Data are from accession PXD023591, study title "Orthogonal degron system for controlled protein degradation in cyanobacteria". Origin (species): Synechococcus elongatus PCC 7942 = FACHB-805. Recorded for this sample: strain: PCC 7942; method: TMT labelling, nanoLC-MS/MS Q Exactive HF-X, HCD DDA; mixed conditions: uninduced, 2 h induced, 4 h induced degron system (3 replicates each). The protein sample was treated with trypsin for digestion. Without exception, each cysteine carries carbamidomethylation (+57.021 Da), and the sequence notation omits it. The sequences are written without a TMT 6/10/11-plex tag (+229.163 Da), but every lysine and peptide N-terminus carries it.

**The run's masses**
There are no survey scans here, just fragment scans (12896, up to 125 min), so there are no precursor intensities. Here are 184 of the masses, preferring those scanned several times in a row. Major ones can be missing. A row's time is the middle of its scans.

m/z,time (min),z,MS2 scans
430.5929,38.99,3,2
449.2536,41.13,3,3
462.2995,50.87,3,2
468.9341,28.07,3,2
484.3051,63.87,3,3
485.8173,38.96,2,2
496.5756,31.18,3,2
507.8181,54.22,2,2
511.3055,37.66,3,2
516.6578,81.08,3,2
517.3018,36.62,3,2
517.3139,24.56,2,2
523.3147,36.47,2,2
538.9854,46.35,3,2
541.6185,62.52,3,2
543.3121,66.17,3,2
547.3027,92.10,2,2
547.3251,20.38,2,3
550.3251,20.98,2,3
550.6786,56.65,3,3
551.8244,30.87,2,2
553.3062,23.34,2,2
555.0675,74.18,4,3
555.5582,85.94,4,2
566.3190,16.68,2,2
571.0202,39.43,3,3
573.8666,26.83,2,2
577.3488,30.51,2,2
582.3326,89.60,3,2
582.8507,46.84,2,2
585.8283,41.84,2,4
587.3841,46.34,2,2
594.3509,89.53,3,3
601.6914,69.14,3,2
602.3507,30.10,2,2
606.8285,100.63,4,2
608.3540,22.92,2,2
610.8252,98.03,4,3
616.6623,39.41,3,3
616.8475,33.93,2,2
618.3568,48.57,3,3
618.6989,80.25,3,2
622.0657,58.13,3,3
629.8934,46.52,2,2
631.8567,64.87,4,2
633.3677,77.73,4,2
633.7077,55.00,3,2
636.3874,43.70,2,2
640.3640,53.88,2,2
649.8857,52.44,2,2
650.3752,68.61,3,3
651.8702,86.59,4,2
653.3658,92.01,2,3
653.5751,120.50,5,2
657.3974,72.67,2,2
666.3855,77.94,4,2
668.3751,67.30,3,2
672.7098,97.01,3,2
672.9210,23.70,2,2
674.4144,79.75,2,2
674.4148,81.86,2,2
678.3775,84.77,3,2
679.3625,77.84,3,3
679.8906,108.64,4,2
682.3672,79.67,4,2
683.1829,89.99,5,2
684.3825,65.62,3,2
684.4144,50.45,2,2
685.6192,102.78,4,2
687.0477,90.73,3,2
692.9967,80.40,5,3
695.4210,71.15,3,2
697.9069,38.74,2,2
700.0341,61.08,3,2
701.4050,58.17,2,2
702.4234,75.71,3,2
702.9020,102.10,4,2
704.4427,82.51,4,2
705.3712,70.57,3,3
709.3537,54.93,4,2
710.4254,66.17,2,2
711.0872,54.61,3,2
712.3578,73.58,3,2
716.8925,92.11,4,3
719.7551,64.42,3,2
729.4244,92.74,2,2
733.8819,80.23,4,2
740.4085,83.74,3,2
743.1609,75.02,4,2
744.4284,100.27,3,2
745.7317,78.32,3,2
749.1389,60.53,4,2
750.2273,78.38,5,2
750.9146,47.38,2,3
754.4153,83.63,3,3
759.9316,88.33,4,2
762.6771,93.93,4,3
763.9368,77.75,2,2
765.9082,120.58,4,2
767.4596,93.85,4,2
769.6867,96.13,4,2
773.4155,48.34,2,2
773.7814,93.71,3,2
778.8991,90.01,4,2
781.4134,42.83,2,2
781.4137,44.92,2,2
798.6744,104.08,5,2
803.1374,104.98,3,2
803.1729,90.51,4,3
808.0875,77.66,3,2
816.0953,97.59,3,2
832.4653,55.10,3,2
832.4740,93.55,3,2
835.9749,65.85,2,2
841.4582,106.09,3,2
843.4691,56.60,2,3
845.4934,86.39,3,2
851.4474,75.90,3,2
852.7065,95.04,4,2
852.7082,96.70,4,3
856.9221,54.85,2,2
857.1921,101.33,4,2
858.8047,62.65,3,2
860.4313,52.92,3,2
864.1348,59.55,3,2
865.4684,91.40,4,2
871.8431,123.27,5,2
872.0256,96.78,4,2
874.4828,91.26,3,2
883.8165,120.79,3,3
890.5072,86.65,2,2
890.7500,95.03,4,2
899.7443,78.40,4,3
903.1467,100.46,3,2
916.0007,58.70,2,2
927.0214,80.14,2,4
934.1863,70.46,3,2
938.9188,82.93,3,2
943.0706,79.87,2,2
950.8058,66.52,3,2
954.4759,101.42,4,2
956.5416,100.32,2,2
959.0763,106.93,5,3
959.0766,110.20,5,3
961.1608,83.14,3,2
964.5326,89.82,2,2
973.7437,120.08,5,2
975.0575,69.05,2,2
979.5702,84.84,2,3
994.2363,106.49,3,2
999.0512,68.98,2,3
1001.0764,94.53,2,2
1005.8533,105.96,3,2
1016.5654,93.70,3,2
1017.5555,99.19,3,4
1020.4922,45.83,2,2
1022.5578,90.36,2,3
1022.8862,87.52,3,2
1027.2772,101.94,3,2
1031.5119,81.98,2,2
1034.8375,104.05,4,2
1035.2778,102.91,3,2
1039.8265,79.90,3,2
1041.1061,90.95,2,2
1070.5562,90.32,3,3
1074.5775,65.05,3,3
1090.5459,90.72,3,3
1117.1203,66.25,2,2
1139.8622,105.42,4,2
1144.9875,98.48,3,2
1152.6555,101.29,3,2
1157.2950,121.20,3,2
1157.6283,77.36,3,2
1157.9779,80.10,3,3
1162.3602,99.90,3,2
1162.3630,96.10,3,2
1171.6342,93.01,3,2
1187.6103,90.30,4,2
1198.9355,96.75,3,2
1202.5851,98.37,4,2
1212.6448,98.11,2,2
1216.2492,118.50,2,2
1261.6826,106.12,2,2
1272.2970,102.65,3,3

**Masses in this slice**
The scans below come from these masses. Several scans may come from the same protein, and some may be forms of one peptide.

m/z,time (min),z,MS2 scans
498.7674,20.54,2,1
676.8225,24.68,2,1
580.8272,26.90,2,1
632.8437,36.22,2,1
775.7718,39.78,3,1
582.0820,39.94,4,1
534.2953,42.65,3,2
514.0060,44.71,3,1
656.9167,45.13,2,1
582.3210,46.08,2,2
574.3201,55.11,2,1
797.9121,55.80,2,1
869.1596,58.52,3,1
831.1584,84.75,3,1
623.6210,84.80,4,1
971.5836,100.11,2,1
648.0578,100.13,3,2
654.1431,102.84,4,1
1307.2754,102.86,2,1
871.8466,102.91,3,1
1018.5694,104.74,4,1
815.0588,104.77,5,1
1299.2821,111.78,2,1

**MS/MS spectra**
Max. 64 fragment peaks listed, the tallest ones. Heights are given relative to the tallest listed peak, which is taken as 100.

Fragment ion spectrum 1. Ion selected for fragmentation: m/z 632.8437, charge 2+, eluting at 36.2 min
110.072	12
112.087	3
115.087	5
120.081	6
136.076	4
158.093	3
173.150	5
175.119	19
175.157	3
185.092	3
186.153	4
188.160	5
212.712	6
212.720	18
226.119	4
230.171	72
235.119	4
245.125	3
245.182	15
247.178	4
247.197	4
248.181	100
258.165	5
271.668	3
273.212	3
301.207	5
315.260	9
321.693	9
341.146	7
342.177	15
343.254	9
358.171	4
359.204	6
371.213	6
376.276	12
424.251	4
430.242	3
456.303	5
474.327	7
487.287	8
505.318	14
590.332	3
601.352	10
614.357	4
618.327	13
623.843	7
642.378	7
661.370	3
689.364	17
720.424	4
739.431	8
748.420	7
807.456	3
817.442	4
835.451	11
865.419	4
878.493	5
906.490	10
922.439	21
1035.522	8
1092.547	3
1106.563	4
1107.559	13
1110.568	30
Peak annotations: 175.119 is y1 +R | 359.204 is y3 +PS | 430.242 is y4 +A | 865.419 is y9 | 922.439 is y10 +G | 343.254 is b1 +I | 601.352 is b5 | 748.420 is b6 +F | 835.451 is b7 +S | 906.490 is b8 +A | 158.093 is y1-NH3 | 245.125 is y2-NH3 | 342.177 is y3-NH3 | 817.442 is b7-H2O | 315.260 is a1 | 720.424 is a6 | 807.456 is a7 | 878.493 is a8 | 623.843 is parent-H2O(2+) | 112.087 is imm(R-NH3) | 120.081 is imm(F) | 230.171 is cleaved tag
Likeliest peptide: IGGGSFSAPSR
Estimated confidence: firm
Another precursor seems to contribute: AWMAPQDQPHEK [z=3] - 376.276 is y1 | 487.287 is b2 | 505.318 is y2 | 618.327 is b3 | 642.378 is y3 | 689.364 is b4 | 739.431 is y4

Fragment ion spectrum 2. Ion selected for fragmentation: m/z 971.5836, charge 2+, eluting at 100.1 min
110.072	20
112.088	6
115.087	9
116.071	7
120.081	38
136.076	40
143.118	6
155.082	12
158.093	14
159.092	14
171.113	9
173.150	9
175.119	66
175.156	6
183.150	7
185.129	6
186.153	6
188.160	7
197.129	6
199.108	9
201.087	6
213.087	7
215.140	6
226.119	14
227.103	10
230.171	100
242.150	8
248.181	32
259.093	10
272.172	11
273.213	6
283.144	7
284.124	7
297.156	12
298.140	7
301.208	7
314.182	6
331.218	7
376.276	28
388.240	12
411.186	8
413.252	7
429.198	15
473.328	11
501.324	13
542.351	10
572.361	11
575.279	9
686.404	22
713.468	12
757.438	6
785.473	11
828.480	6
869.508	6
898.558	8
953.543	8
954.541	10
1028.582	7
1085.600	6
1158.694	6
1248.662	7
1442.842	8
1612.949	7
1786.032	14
Peak annotations: 175.119 is y1 +R | 331.218 is b1 +T | 388.240 is b2 +G | 501.324 is b3 +L | 572.361 is b4 +A | 686.404 is b5 +N | 785.473 is b6 +V | 898.558 is b7 +L | 158.093 is y1-NH3 | 473.328 is a3 | 242.150 is GLA internal | 112.088 is imm(R-NH3) | 230.171 is cleaved tag
Likeliest peptide: TGLANVLQETTLALLR
Estimated confidence: firm

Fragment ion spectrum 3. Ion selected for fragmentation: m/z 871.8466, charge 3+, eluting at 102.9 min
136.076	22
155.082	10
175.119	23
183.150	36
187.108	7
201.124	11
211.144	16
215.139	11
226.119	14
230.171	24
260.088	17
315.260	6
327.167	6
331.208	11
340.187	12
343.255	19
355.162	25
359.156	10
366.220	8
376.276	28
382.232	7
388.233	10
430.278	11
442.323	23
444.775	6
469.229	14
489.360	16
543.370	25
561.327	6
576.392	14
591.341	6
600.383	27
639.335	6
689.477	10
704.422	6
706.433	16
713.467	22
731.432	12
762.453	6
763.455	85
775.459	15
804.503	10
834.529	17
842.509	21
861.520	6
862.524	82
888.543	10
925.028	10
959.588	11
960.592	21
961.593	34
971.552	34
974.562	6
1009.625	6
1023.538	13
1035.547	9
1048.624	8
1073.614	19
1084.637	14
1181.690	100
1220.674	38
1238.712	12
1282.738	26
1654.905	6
Peak annotations: 376.276 is y1 +K | 489.360 is y2 +L | 576.392 is y3 +S | 689.477 is y4 +L | 804.503 is y5 +D | 960.592 is y7 +GV | 591.341 is b3 +TLM[Oxidation] | 704.422 is b4 +L | 775.459 is b5 +A | 888.543 is b6 +L | 959.588 is b7 +A | 1073.614 is b8 +N | 762.453 is y13-NH3(2+) | 1009.625 is b8-CH4SO | 230.171 is cleaved tag
Likeliest peptide: TLM[Oxidation]LALANPGAEIIGVDLSLK
Estimated confidence: good
Another precursor seems to contribute: LVTYGVVSGDITPIEEIGIVGVR [z=3] - 175.119 is y1 | 331.208 is y3 | 430.278 is y4 | 442.323 is b2 | 543.370 is b3 | 600.383 is y6 | 706.433 is b4 | 713.467 is y7 | 763.455 is b5 | 842.509 is y8 | 862.524 is b6 | 961.593 is b7 | 971.552 is y9 | 1048.624 is b8 | 1084.637 is y10 | 1181.690 is y11 | 1220.674 is b10 | 1282.738 is y12 | 1654.905 is y16

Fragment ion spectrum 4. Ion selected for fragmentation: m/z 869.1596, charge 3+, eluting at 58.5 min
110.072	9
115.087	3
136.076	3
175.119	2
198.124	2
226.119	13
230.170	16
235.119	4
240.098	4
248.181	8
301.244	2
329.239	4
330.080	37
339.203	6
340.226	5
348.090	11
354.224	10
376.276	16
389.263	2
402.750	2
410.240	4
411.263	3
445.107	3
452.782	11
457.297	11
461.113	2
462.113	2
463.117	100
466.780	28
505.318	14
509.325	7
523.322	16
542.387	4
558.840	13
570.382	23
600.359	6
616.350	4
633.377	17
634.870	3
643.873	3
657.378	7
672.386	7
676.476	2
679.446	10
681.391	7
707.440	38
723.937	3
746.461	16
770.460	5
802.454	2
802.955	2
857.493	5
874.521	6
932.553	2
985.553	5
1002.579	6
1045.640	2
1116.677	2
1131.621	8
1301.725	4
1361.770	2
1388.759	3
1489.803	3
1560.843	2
Peak annotations: 376.276 is y1 +K | 505.318 is y2 +E | 633.377 is y3 +Q | 746.461 is y4 +L | 874.521 is y5 +Q | 1002.579 is y6 +Q | 1131.621 is y7 +E | 1301.725 is y9 +GI | 1388.759 is y10 +S | 1489.803 is y11 +T | 1560.843 is y12 +A | 329.239 is b1 +V | 457.297 is b2 +Q | 570.382 is b3 +L | 707.440 is b4 +H | 354.224 is b4(2+) | 402.750 is b5(2+) +P | 932.553 is b6 +Q | 466.780 is b6(2+) | 1045.640 is b7 +L | 523.322 is b7(2+) | 1116.677 is b8 +A | 558.840 is b8(2+) | 1361.770 is b11 +TSG | 681.391 is b11(2+) | 802.454 is b13(2+) +IE | 616.350 is y3-NH3 | 857.493 is y5-NH3 | 985.553 is y6-NH3 | 600.359 is b9-H2O(2+) | 643.873 is b10-H2O(2+) | 672.386 is b11-H2O(2+) | 301.244 is a1 | 542.387 is a3 | 679.446 is a4 | 198.124 is PQ-CO internal | 226.119 is PQ internal | 235.119 is HP internal | 339.203 is PQL internal | 410.240 is PQLA internal | 110.072 is imm(H) | 230.170 is cleaved tag | 802.955 is b13(2+) iso1
Likeliest peptide: VQLHPQLATSGIEQQLQEK
Estimated confidence: firm

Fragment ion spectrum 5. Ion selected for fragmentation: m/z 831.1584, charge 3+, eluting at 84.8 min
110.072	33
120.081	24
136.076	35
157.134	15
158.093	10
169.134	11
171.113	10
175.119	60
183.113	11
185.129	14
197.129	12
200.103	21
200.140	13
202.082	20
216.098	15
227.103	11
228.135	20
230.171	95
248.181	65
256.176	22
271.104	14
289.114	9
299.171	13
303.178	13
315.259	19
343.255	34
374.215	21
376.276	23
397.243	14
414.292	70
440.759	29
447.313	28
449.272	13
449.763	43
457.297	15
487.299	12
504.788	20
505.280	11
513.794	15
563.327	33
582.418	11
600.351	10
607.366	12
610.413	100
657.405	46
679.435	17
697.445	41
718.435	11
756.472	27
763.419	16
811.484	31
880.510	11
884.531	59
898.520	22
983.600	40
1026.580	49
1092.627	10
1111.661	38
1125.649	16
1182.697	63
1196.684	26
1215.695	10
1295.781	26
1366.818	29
Peak annotations: 175.119 is y1 +R | 303.178 is y3 +GA | 374.215 is y4 +A | 487.299 is y5 +L | 657.405 is y7 +GL | 756.472 is y8 +V | 884.531 is y9 +Q | 983.600 is y10 +V | 1111.661 is y11 +Q | 1182.697 is y12 +A | 1295.781 is y13 +I | 1366.818 is y14 +A | 343.255 is b1 +L | 414.292 is b2 +A | 610.413 is b4 +PV | 697.445 is b5 +S | 811.484 is b6 +N | 898.520 is b7 +S | 1026.580 is b8 +Q | 1125.649 is b9 +V | 1196.684 is b10 +A | 158.093 is y1-NH3 | 679.435 is b5-H2O | 880.510 is b7-H2O | 315.259 is a1 | 582.418 is a4 | 157.134 is AI-CO internal | 169.134 is PV-CO internal | 171.113 is VA internal | 185.129 is AI internal | 197.129 is PV internal | 200.103 is AQ internal | 200.140 is QV-CO internal | 202.082 is SN internal | 216.098 is SQ internal | 228.135 is QV internal | 271.104 is SNS-H2O internal | 289.114 is SNS internal | 299.171 is QVA internal | 230.171 is cleaved tag
Likeliest peptide: LAPVSNSQVAIAQVQVGLLAGAR
Estimated confidence: firm

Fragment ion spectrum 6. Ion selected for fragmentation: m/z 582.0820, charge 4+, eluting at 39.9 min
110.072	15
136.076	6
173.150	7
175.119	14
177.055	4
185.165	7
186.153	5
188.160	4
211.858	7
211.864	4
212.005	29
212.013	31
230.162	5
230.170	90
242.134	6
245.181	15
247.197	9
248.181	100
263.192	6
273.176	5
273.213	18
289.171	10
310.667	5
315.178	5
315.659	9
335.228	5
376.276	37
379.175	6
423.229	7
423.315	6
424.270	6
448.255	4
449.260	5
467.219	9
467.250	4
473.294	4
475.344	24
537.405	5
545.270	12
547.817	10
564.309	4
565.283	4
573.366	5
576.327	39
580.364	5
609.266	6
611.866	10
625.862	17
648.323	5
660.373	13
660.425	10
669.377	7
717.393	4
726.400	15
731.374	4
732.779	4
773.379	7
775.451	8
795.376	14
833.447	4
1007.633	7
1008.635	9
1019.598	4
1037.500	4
Peak annotations: 376.276 is y1 +K | 475.344 is y2 +V | 660.425 is y4 +GQ | 775.451 is y5 +D | 547.817 is b6(2+) | 576.327 is b7(2+) +G | 625.862 is b8(2+) +V | 669.377 is b9(2+) +S | 726.400 is b10(2+) +N | 833.447 is b12(2+) +VD | 660.373 is b9-H2O(2+) | 717.393 is b10-H2O(2+) | 230.170 is cleaved tag
Likeliest peptide: SKFSGEGVSNVDGQVK
Estimated confidence: firm

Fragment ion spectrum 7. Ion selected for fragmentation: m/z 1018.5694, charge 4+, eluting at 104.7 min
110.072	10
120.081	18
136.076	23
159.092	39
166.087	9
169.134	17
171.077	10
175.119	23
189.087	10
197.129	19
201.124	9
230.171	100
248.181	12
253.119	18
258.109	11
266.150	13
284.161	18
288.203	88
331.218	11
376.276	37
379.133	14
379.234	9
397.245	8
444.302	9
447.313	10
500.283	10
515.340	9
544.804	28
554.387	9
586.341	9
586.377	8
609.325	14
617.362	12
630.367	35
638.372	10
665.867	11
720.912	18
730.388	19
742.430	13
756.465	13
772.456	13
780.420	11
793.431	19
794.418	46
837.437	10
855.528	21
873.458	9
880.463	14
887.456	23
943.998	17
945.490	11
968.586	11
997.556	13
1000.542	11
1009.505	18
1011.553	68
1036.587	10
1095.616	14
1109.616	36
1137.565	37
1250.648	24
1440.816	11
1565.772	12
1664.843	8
Peak annotations: 175.119 is y1 +R | 288.203 is y2 +L | 500.283 is y4 +PD | 617.362 is y9(2+) | 1036.587 is y17(2+) | 544.804 is b5(2+) | 609.325 is b6(2+) +E | 665.867 is b7(2+) +L | 730.388 is b8(2+) +E | 794.418 is b9(2+) +Q | 887.456 is b10(2+) +W | 943.998 is b11(2+) +L | 1000.542 is b12(2+) +L | 331.218 is a1 | 136.076 is imm(Y) | 159.092 is imm(W) | 230.171 is cleaved tag
Likeliest peptide: EEKQDELEQWLLANLLLQADKGYGVPDLR
Estimated confidence: good

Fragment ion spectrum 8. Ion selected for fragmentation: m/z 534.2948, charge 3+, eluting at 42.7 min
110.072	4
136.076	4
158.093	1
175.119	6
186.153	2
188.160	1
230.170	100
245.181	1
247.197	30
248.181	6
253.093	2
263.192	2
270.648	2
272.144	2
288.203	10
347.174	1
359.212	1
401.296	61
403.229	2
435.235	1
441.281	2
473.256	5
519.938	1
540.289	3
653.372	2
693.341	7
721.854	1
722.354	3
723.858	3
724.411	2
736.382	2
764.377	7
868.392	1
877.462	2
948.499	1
Peak annotations: 175.119 is y1 +R | 288.203 is y2 +I | 403.229 is y3 +D | 540.289 is y4 +H | 270.648 is y4(2+) | 653.372 is y5 +I | 724.411 is y6 +A | 359.212 is b1 +E | 473.256 is b2 +N | 693.341 is b4 +YG | 764.377 is b5 +A | 877.462 is b6 +L | 948.499 is b7 +A | 158.093 is y1-NH3 | 736.382 is a5 | 110.072 is imm(H) | 136.076 is imm(Y) | 230.170 is cleaved tag
Likeliest peptide: ENYGALAIHDIR
Estimated confidence: firm

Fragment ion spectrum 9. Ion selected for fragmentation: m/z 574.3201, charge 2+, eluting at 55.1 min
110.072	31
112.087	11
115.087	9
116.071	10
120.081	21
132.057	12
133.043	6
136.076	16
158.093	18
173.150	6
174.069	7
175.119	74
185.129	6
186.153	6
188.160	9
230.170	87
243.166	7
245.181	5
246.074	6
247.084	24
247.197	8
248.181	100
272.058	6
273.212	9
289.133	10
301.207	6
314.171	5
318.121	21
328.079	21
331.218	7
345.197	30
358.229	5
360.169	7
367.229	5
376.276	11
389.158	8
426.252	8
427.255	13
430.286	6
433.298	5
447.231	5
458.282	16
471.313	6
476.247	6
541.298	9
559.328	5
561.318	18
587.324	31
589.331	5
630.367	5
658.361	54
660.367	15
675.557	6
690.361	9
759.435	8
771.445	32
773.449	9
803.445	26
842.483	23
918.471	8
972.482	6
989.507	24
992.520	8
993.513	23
Peak annotations: 175.119 is y1 +R | 561.318 is y5 | 690.361 is y6 +E | 803.445 is y7 +L | 345.197 is b1 +D | 458.282 is b2 +L | 587.324 is b3 +E | 658.361 is b4 +A | 771.445 is b5 +L | 842.483 is b6 +A | 158.093 is y1-NH3 | 289.133 is y2-NH3 | 360.169 is y3-NH3 | 430.286 is a2 | 559.328 is a3 | 630.367 is a4 | 314.171 is LEA internal | 427.255 is LEAL internal | 112.087 is imm(R-NH3) | 230.170 is cleaved tag
Likeliest peptide: DLEALAMR
Estimated confidence: firm

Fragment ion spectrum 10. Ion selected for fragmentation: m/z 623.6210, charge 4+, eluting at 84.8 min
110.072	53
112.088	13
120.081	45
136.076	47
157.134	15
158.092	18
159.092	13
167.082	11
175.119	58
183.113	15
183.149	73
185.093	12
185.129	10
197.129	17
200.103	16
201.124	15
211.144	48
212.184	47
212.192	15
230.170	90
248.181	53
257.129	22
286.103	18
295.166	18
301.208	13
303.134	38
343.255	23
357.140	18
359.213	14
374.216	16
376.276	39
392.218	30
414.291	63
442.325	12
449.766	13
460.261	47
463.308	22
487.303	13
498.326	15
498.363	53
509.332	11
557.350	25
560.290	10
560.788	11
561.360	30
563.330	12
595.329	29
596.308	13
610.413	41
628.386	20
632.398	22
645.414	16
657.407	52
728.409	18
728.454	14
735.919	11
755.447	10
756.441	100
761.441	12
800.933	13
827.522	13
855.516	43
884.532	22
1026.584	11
The same neutral mass as scan 5, at another charge and at about the same time. Recurring here: scan 5's b2, b4, b8, y1, y4, y5, y7 and y9.
Peak annotations: 175.119 is y1 +R | 374.216 is y4 +AGA | 487.303 is y5 +L | 657.407 is y7 +GL | 884.532 is y9 +QV | 343.255 is b1 +L | 414.291 is b2 +A | 610.413 is b4 +PV | 1026.584 is b8 | 158.092 is y1-NH3 | 112.088 is imm(R-NH3) | 230.170 is cleaved tag
Likeliest peptide: LAPVSNSQVAIAQVQVGLLAGAR
Estimated confidence: good

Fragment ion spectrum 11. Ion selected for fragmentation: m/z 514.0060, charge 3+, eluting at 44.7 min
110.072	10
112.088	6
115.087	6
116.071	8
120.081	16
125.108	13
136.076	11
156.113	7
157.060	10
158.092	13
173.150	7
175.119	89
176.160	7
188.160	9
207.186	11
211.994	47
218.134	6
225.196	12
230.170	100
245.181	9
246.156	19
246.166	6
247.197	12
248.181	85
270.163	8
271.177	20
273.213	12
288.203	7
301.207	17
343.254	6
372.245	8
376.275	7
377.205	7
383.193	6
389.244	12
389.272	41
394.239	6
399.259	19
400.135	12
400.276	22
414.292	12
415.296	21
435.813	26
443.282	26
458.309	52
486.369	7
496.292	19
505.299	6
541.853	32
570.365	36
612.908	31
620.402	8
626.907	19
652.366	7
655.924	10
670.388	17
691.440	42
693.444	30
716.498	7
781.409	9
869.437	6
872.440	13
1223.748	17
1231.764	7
Peak annotations: 175.119 is y1 +R | 288.203 is y2 +I | 458.309 is y4 +GI | 670.388 is y6 +PD | 620.402 is y9(2+) +VLK | 301.207 is b1 +A | 400.276 is b2 +V | 435.813 is b4(2+) +LK | 541.853 is b6(2+) +PD | 570.365 is b7(2+) +G | 626.907 is b8(2+) +I | 158.092 is y1-NH3 | 271.177 is y2-NH3 | 273.213 is a1 | 383.193 is PDGI internal | 112.088 is imm(R-NH3) | 230.170 is cleaved tag
Likeliest peptide: AVLKPDGIIR
Estimated confidence: firm

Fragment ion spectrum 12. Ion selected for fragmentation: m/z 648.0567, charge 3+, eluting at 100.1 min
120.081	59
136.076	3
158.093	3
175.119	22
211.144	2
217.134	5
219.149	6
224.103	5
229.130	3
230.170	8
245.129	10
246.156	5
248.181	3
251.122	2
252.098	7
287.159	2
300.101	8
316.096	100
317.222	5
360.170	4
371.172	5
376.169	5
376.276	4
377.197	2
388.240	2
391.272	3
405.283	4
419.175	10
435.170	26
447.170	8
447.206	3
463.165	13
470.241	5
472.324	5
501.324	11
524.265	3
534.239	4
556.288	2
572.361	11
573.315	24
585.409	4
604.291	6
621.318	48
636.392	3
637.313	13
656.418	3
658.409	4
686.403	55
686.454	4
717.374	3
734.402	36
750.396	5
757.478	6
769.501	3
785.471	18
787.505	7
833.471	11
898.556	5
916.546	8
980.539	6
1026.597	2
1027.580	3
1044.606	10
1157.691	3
The same neutral mass as scan 2, in a different charge state and at about the same time. Recurring here: that scan's b2, b3, b4, b5, b6, b7 and y1.
Peak annotations: 175.119 is y1 +R | 472.324 is y4 +ALL | 585.409 is y5 +L | 686.454 is y6 +T | 787.505 is y7 +T | 916.546 is y8 +E | 1044.606 is y9 +Q | 1157.691 is y10 +L | 388.240 is b2 +TG | 501.324 is b3 +L | 572.361 is b4 +A | 686.403 is b5 +N | 785.471 is b6 +V | 898.556 is b7 +L | 158.093 is y1-NH3 | 769.501 is y7-H2O | 1027.580 is y9-NH3 | 658.409 is a5 | 757.478 is a6 | 230.170 is cleaved tag
Likeliest peptide: TGLANVLQETTLALLR
Estimated confidence: firm

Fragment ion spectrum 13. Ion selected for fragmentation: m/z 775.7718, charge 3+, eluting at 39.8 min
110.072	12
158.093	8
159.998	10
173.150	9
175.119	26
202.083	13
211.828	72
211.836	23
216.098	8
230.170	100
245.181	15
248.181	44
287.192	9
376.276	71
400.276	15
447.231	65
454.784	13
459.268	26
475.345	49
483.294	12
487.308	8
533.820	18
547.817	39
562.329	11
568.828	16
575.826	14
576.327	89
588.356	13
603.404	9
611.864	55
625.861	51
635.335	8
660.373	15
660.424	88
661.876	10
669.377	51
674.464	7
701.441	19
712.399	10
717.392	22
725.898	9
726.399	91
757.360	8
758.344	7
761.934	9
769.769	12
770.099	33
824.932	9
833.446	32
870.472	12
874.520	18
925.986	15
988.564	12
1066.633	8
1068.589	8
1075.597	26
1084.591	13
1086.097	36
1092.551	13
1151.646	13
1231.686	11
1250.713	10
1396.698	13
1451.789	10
The same neutral mass as scan 6, in a different charge state and at about the same time. Recurring here: scan 6's b7(2+), b8(2+), b9(2+), b10(2+), b12(2+), y1, y2 and y4.
Peak annotations: 376.276 is y1 +K | 475.345 is y2 +V | 603.404 is y3 +Q | 660.424 is y4 +G | 874.520 is y6 +VD | 988.564 is y7 +N | 1075.597 is y8 +S | 1231.686 is y10 +GV | 674.464 is b2 +SK | 454.784 is b4(2+) +FS | 483.294 is b5(2+) +G | 547.817 is b6(2+) +E | 1151.646 is b7 +G | 576.327 is b7(2+) | 1250.713 is b8 +V | 625.861 is b8(2+) | 669.377 is b9(2+) +S | 1451.789 is b10 +N | 726.399 is b10(2+) | 833.446 is b12(2+) +VD | 925.986 is b14(2+) +GQ | 660.373 is b9-H2O(2+) | 717.392 is b10-H2O(2+) | 824.932 is b12-NH3(2+) | 769.769 is parent-H2O(3+) | 770.099 is parent-NH3(3+) | 202.083 is SN internal | 230.170 is cleaved tag
Likeliest peptide: SKFSGEGVSNVDGQVK
Estimated confidence: firm

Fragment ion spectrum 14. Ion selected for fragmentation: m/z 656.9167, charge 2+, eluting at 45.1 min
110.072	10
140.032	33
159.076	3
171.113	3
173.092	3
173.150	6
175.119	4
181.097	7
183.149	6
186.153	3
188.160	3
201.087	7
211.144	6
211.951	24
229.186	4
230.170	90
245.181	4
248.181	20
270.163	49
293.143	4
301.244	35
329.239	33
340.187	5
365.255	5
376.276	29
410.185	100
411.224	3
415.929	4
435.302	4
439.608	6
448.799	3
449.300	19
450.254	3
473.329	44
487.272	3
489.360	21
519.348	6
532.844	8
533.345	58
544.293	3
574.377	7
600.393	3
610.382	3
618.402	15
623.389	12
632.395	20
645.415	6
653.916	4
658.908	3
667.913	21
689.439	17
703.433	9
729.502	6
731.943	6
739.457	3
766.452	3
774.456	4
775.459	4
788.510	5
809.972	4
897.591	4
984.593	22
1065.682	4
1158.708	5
Peak annotations: 376.276 is y1 +K | 473.329 is y2 +P | 574.377 is y3 +T | 645.415 is y4 +A | 774.456 is y5 +E | 984.593 is y7 +PL | 329.239 is b1 +V | 739.457 is b5 | 301.244 is a1 | 340.187 is PLE internal | 411.224 is PLEA internal | 230.170 is cleaved tag
Likeliest peptide: VPLEATPK
Estimated confidence: firm
Another precursor seems to contribute: AAKPAPAPTAAGSSAEVAELK [z=4] - 489.360 is y2 | 618.402 is y3 | 689.439 is y4 | 729.502 is b3 | 788.510 is y5 | 897.591 is b5 | 1065.682 is b7

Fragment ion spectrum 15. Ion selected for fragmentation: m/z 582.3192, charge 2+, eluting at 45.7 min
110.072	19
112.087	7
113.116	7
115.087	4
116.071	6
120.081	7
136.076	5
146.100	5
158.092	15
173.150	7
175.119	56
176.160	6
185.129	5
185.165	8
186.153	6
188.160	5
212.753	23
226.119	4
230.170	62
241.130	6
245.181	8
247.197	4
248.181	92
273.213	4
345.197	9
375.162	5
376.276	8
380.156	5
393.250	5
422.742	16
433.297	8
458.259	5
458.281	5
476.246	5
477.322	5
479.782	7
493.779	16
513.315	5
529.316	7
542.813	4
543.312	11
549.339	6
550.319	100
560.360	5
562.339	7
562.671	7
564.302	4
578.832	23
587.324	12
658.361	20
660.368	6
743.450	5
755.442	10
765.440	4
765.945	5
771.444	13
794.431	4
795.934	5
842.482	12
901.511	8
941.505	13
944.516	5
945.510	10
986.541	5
Compared with scan 9, this peptide measures about 16.00 Da heavier. The peaks in common include that scan's b1, b2, b3, b4, b5, b6 and y1.
Peak annotations: 175.119 is y1 +R | 345.197 is b1 +D | 458.281 is b2 +L | 587.324 is b3 +E | 658.361 is b4 +A | 771.444 is b5 +L | 842.482 is b6 +A | 158.092 is y1-NH3 | 513.315 is y5-CH4SO | 755.442 is y7-CH4SO | 743.450 is a5 | 550.319 is parent-CH4SO(2+) | 112.087 is imm(R-NH3) | 230.170 is cleaved tag
Likeliest peptide: DLEALAM[Oxidation]R
Estimated confidence: firm

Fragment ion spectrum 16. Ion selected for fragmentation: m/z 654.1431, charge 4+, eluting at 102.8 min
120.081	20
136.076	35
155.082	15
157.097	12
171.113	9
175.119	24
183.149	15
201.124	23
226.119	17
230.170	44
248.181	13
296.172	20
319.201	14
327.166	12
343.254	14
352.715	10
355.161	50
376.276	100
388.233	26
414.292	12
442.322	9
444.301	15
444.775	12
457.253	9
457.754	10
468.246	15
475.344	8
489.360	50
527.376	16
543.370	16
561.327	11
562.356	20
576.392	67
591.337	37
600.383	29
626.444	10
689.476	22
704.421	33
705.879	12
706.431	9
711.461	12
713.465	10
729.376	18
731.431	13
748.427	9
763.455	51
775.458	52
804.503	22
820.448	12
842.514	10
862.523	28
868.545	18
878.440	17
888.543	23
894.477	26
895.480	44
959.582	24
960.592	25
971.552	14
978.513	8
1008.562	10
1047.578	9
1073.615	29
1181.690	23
The same neutral mass as scan 3, in a different charge state and at about the same time. Shared peaks include that scan's b7, b8, y1, y2, y3, y4, y5 and y7.
Peak annotations: 376.276 is y1 +K | 489.360 is y2 +L | 576.392 is y3 +S | 689.476 is y4 +L | 804.503 is y5 +D | 960.592 is y7 +GV | 444.301 is b2 +TL | 591.337 is b3 +M[Oxidation] | 704.421 is b4 +L | 775.458 is b5 +A | 888.543 is b6 +L | 959.582 is b7 +A | 1073.615 is b8 +N | 711.461 is b5-CH4SO | 226.119 is PGA internal | 355.161 is PGAE internal | 468.246 is PGAEI internal | 230.170 is cleaved tag
Likeliest peptide: TLM[Oxidation]LALANPGAEIIGVDLSLK
Estimated confidence: firm
Another precursor seems to contribute: LVTYGVVSGDITPIEEIGIVGVR [z=4] - 175.119 is y1 | 442.322 is b2 | 543.370 is b3 | 600.383 is y6 | 706.431 is b4 | 713.465 is y7 | 763.455 is b5 | 842.514 is y8 | 862.523 is b6 | 971.552 is y9 | 1181.690 is y11

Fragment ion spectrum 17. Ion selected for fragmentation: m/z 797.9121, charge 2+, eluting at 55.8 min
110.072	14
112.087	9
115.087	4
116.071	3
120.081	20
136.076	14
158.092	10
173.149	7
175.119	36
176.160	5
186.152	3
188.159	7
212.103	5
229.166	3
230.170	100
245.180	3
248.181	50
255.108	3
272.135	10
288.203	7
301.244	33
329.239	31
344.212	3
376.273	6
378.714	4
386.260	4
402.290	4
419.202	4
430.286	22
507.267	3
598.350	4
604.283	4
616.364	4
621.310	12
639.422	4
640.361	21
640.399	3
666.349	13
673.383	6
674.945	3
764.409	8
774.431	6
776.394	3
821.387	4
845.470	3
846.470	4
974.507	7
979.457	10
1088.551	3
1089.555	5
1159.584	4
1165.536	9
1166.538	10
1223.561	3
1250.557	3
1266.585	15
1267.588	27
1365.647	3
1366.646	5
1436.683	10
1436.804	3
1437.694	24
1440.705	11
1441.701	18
Peak annotations: 175.119 is y1 +R | 507.267 is y4 +AFN | 621.310 is y5 +N | 821.387 is y7 +AE | 979.457 is y9 +GT | 1165.536 is y10 +W | 1266.585 is y11 +T | 329.239 is b1 +V | 430.286 is b2 +T | 616.364 is b3 +W | 673.383 is b4 +G | 774.431 is b5 +T | 845.470 is b6 +A | 974.507 is b7 +E | 1088.551 is b8 +N | 1159.584 is b9 +A | 158.092 is y1-NH3 | 272.135 is y2-NH3 | 419.202 is y3-NH3 | 604.283 is y5-NH3 | 598.350 is b3-H2O | 301.244 is a1 | 402.290 is a2 | 112.087 is imm(R-NH3) | 120.081 is imm(F) | 230.170 is cleaved tag | 1166.538 is y10 iso1
Likeliest peptide: VTWGTAENAFNR
Estimated confidence: firm

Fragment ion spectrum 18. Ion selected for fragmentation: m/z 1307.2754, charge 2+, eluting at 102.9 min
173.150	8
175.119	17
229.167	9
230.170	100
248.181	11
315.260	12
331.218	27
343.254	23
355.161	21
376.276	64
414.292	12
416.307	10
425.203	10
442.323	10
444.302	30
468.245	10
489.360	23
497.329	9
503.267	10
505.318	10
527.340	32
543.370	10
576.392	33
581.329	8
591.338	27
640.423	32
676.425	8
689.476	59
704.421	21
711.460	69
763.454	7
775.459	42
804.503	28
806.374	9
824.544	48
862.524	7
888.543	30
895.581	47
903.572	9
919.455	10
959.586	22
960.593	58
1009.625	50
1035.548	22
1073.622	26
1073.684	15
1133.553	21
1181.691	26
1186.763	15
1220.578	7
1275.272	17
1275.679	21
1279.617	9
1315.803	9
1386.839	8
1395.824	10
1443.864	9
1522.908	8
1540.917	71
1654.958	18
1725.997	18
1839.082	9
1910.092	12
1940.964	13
Same neutral mass as scan 16, in a different charge state and at about the same time. Recurring here: scan 16's b7, b8, y1, y2, y3, y4, y5 and y7.
Peak annotations: 376.276 is y1 +K | 489.360 is y2 +L | 576.392 is y3 +S | 689.476 is y4 +L | 804.503 is y5 +D | 903.572 is y6 +V | 960.593 is y7 +G | 1073.684 is y8 +I | 1186.763 is y9 +I | 1315.803 is y10 +E | 1386.839 is y11 +A | 1443.864 is y12 +G | 1540.917 is y13 +P | 1654.958 is y14 +N | 1725.997 is y15 +A | 1839.082 is y16 +L | 331.218 is b1 +T | 444.302 is b2 +L | 591.338 is b3 +M[Oxidation] | 704.421 is b4 +L | 775.459 is b5 +A | 888.543 is b6 +L | 959.586 is b7 +A | 1073.622 is b8 +N | 1522.908 is y13-H2O | 527.340 is b3-CH4SO | 640.423 is b4-CH4SO | 711.460 is b5-CH4SO | 824.544 is b6-CH4SO | 895.581 is b7-CH4SO | 1009.625 is b8-CH4SO | 416.307 is a2 | 676.425 is a4 | 1275.272 is parent-CH4SO(2+) | 355.161 is PGAE internal | 468.245 is PGAEI internal | 581.329 is PGAEII internal | 230.170 is cleaved tag
Likeliest peptide: TLM[Oxidation]LALANPGAEIIGVDLSLK
Estimated confidence: firm
Another precursor seems to contribute: LVTYGVVSGDITPIEEIGIVGVR [z=2] - 175.119 is y1 | 442.323 is b2 | 543.370 is b3 | 763.454 is b5 | 862.524 is b6 | 1181.691 is y11 | 1395.824 is y13

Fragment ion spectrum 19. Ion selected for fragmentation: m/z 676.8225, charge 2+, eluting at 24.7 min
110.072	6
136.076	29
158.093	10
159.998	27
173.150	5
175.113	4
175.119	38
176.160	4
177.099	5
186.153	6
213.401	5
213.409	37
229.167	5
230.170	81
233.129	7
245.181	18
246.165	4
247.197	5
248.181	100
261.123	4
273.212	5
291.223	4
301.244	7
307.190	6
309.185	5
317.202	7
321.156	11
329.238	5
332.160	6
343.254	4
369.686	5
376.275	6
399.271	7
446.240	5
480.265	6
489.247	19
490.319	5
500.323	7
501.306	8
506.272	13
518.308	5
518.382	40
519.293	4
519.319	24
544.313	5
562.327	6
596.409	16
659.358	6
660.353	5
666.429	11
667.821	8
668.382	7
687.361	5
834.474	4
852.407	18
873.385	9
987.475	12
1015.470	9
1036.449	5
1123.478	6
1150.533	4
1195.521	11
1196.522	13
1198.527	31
Peak annotations: 175.119 is y1 +R | 873.385 is y9 | 1036.449 is y10 +Y | 317.202 is b1 +S | 480.265 is b2 +Y | 852.407 is b8 | 1015.470 is b9 +Y | 158.093 is y1-NH3 | 321.156 is y2-NH3 | 987.475 is a9 | 667.821 is parent-H2O(2+) | 136.076 is imm(Y) | 230.170 is cleaved tag
Likeliest peptide: SYSGGGGGYYR
Estimated confidence: firm

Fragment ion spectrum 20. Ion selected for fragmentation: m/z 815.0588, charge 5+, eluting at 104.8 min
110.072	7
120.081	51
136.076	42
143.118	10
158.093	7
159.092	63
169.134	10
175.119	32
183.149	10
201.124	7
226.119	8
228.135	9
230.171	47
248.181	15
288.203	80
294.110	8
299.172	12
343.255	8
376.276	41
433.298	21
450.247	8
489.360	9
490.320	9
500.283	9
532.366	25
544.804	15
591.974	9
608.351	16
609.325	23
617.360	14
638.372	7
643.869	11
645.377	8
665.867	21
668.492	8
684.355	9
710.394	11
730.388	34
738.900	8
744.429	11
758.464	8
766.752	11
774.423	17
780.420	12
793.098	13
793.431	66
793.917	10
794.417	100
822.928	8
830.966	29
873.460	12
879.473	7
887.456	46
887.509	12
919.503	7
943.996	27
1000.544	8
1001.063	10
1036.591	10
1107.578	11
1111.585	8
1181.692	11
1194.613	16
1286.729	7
The same neutral mass as scan 7, at another charge and at about the same time. Shared peaks include scan 7's b10(2+), b11(2+), b12(2+), y1, y2, y4, y9(2+) and y17(2+).
Peak annotations: 175.119 is y1 +R | 288.203 is y2 +L | 500.283 is y4 +PD | 617.360 is y9(2+) | 710.394 is y11(2+) +AD | 774.423 is y12(2+) +Q | 830.966 is y13(2+) +L | 887.509 is y14(2+) +L | 1001.063 is y16(2+) +NL | 1036.591 is y17(2+) +A | 544.804 is b5(2+) | 609.325 is b6(2+) +E | 665.867 is b7(2+) +L | 730.388 is b8(2+) +E | 794.417 is b9(2+) +Q | 887.456 is b10(2+) +W | 943.996 is b11(2+) +L | 1000.544 is b12(2+) +L | 158.093 is y1-NH3 | 608.351 is y9-H2O(2+) | 228.135 is NL internal | 299.172 is LAN internal | 136.076 is imm(Y) | 159.092 is imm(W) | 230.171 is cleaved tag
Likeliest peptide: EEKQDELEQWLLANLLLQADKGYGVPDLR
Estimated confidence: firm

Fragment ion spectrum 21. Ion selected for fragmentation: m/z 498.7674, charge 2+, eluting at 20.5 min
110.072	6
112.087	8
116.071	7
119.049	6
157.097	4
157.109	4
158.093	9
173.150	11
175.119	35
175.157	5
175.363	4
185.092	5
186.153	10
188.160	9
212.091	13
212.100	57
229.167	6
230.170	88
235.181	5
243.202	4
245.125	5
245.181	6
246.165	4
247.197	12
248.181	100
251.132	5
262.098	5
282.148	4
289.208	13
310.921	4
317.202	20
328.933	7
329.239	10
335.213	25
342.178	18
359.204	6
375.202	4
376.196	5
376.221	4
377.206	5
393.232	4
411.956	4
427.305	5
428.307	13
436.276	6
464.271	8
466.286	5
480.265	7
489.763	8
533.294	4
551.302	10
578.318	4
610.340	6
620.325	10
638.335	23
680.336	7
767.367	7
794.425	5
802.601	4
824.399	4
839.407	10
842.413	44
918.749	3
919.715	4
Peak annotations: 175.119 is y1 +R | 359.204 is y3 +PS | 680.336 is y6 +FSS | 317.202 is b1 +S | 464.271 is b2 +F | 551.302 is b3 +S | 638.335 is b4 +S | 157.109 is y1-H2O | 158.093 is y1-NH3 | 245.125 is y2-NH3 | 342.178 is y3-NH3 | 533.294 is b3-H2O | 620.325 is b4-H2O | 289.208 is a1 | 436.276 is a2 | 610.340 is a4 | 489.763 is parent-H2O(2+) | 112.087 is imm(R-NH3) | 230.170 is cleaved tag
Likeliest peptide: SFSSPSR
Estimated confidence: firm

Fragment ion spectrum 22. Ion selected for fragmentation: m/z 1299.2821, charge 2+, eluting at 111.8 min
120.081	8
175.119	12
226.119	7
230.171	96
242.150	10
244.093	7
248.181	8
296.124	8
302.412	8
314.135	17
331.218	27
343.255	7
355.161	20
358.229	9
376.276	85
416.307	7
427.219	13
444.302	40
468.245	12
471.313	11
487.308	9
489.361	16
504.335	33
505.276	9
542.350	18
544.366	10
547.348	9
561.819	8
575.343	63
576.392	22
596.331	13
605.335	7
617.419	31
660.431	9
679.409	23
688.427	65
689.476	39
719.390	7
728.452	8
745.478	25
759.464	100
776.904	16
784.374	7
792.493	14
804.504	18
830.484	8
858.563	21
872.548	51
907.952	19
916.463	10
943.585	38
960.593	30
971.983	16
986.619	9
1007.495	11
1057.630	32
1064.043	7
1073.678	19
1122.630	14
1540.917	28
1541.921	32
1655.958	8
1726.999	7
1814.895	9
Compared with scan 3, this peptide measures about 15.97 Da lighter. Recurring here: scan 3's y1, y2, y3, y4, y5 and y7. Moved by the same mass: scan 3's b8 to 1057.630.
Peak annotations: 376.276 is y1 +K | 489.361 is y2 +L | 576.392 is y3 +S | 689.476 is y4 +L | 804.504 is y5 +D | 960.593 is y7 +GV | 1073.678 is y8 +I | 1540.917 is y13 | 331.218 is b1 +T | 444.302 is b2 +L | 575.343 is b3 +M | 688.427 is b4 +L | 759.464 is b5 +A | 872.548 is b6 +L | 943.585 is b7 +A | 1057.630 is b8 +N | 416.307 is a2 | 547.348 is a3 | 660.431 is a4 | 226.119 is PGA internal | 355.161 is PGAE internal | 468.245 is PGAEI internal | 230.171 is cleaved tag | 1541.921 is y13 iso1
Likeliest peptide: TLMLALANPGAEIIGVDLSLK
Estimated confidence: good

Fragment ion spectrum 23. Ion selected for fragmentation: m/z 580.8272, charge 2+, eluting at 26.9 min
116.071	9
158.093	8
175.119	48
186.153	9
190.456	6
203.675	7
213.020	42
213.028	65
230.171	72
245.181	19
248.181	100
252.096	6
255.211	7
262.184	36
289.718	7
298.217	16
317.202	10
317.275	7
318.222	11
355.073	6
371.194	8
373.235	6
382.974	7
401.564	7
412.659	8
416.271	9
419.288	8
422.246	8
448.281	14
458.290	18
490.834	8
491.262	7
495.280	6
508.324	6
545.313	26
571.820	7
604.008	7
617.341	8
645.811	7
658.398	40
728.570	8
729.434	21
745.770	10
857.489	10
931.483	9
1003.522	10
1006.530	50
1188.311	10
Peak annotations: 175.119 is y1 +R | 317.202 is b1 +S | 416.271 is b2 +V | 545.313 is b3 +E | 658.398 is b4 +L | 729.434 is b5 +A | 857.489 is b6 +Q | 158.093 is y1-NH3 | 571.820 is parent-H2O(2+) | 230.171 is cleaved tag
Likeliest peptide: SVELAQER
Estimated confidence: firm

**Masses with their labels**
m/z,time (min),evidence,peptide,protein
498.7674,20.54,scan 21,SFSSPSR,DUF1517 domain-containing protein (Q31PD0)
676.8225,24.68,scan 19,SYSGGGGGYYR,DUF1517 domain-containing protein (Q31PD0)
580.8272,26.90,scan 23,SVELAQER,Methylase involved in ubiquinone/menaquinone biosynthesis-like (Q31S91)
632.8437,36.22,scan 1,IGGGSFSAPSR,DUF1517 domain-containing protein (Q31PD0)
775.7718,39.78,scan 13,SKFSGEGVSNVDGQVK,DUF1517 domain-containing protein (Q31PD0)
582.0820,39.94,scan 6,SKFSGEGVSNVDGQVK,DUF1517 domain-containing protein (Q31PD0)
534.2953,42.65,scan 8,ENYGALAIHDIR,Methylase involved in ubiquinone/menaquinone biosynthesis-like (Q31S91)
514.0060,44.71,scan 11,AVLKPDGIIR,Methylase involved in ubiquinone/menaquinone biosynthesis-like (Q31S91)
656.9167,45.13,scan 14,VPLEATPK,Methylase involved in ubiquinone/menaquinone biosynthesis-like (Q31S91)
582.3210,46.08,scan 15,DLEALAM[Oxidation]R,DUF1517 domain-containing protein (Q31PD0)
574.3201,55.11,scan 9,DLEALAMR,DUF1517 domain-containing protein (Q31PD0)
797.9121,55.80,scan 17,VTWGTAENAFNR,DUF1517 domain-containing protein (Q31PD0)
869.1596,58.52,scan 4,VQLHPQLATSGIEQQLQEK,Methylase involved in ubiquinone/menaquinone biosynthesis-like (Q31S91)
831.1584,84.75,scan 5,LAPVSNSQVAIAQVQVGLLAGAR,DUF1517 domain-containing protein (Q31PD0)
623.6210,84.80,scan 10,LAPVSNSQVAIAQVQVGLLAGAR,DUF1517 domain-containing protein (Q31PD0)
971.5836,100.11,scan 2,TGLANVLQETTLALLR,DUF1517 domain-containing protein (Q31PD0)
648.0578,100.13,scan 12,TGLANVLQETTLALLR,DUF1517 domain-containing protein (Q31PD0)
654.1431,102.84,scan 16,TLM[Oxidation]LALANPGAEIIGVDLSLK,Methylase involved in ubiquinone/menaquinone biosynthesis-like (Q31S91)
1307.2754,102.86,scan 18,TLM[Oxidation]LALANPGAEIIGVDLSLK,Methylase involved in ubiquinone/menaquinone biosynthesis-like (Q31S91)
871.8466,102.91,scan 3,TLM[Oxidation]LALANPGAEIIGVDLSLK,Methylase involved in ubiquinone/menaquinone biosynthesis-like (Q31S91)
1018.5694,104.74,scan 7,EEKQDELEQWLLANLLLQADKGYGVPDLR,Methylase involved in ubiquinone/menaquinone biosynthesis-like (Q31S91)
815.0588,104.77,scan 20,EEKQDELEQWLLANLLLQADKGYGVPDLR,Methylase involved in ubiquinone/menaquinone biosynthesis-like (Q31S91)
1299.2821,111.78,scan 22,TLMLALANPGAEIIGVDLSLK,Methylase involved in ubiquinone/menaquinone biosynthesis-like (Q31S91)

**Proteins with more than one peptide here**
- Scans 1, 2, 5, 6, 9, 10, 12, 13, 15, 17, 19 and 21: 8 peptides of DUF1517 domain-containing protein (Synpcc7942_1059, Q31PD0). These scans cover residues 38-66, 117-139, 144-151, 158-173, 188-199 and 206-221 of its 310 residues.
- Scans 3, 4, 7, 8, 11, 14, 16, 18, 20, 22 and 23: 7 peptides of Methylase involved in ubiquinone/menaquinone biosynthesis-like (Synpcc7942_0046, Q31S91). These scans cover residues 24-43, 72-100, 150-159, 223-251 and 340-358 of its 447 residues.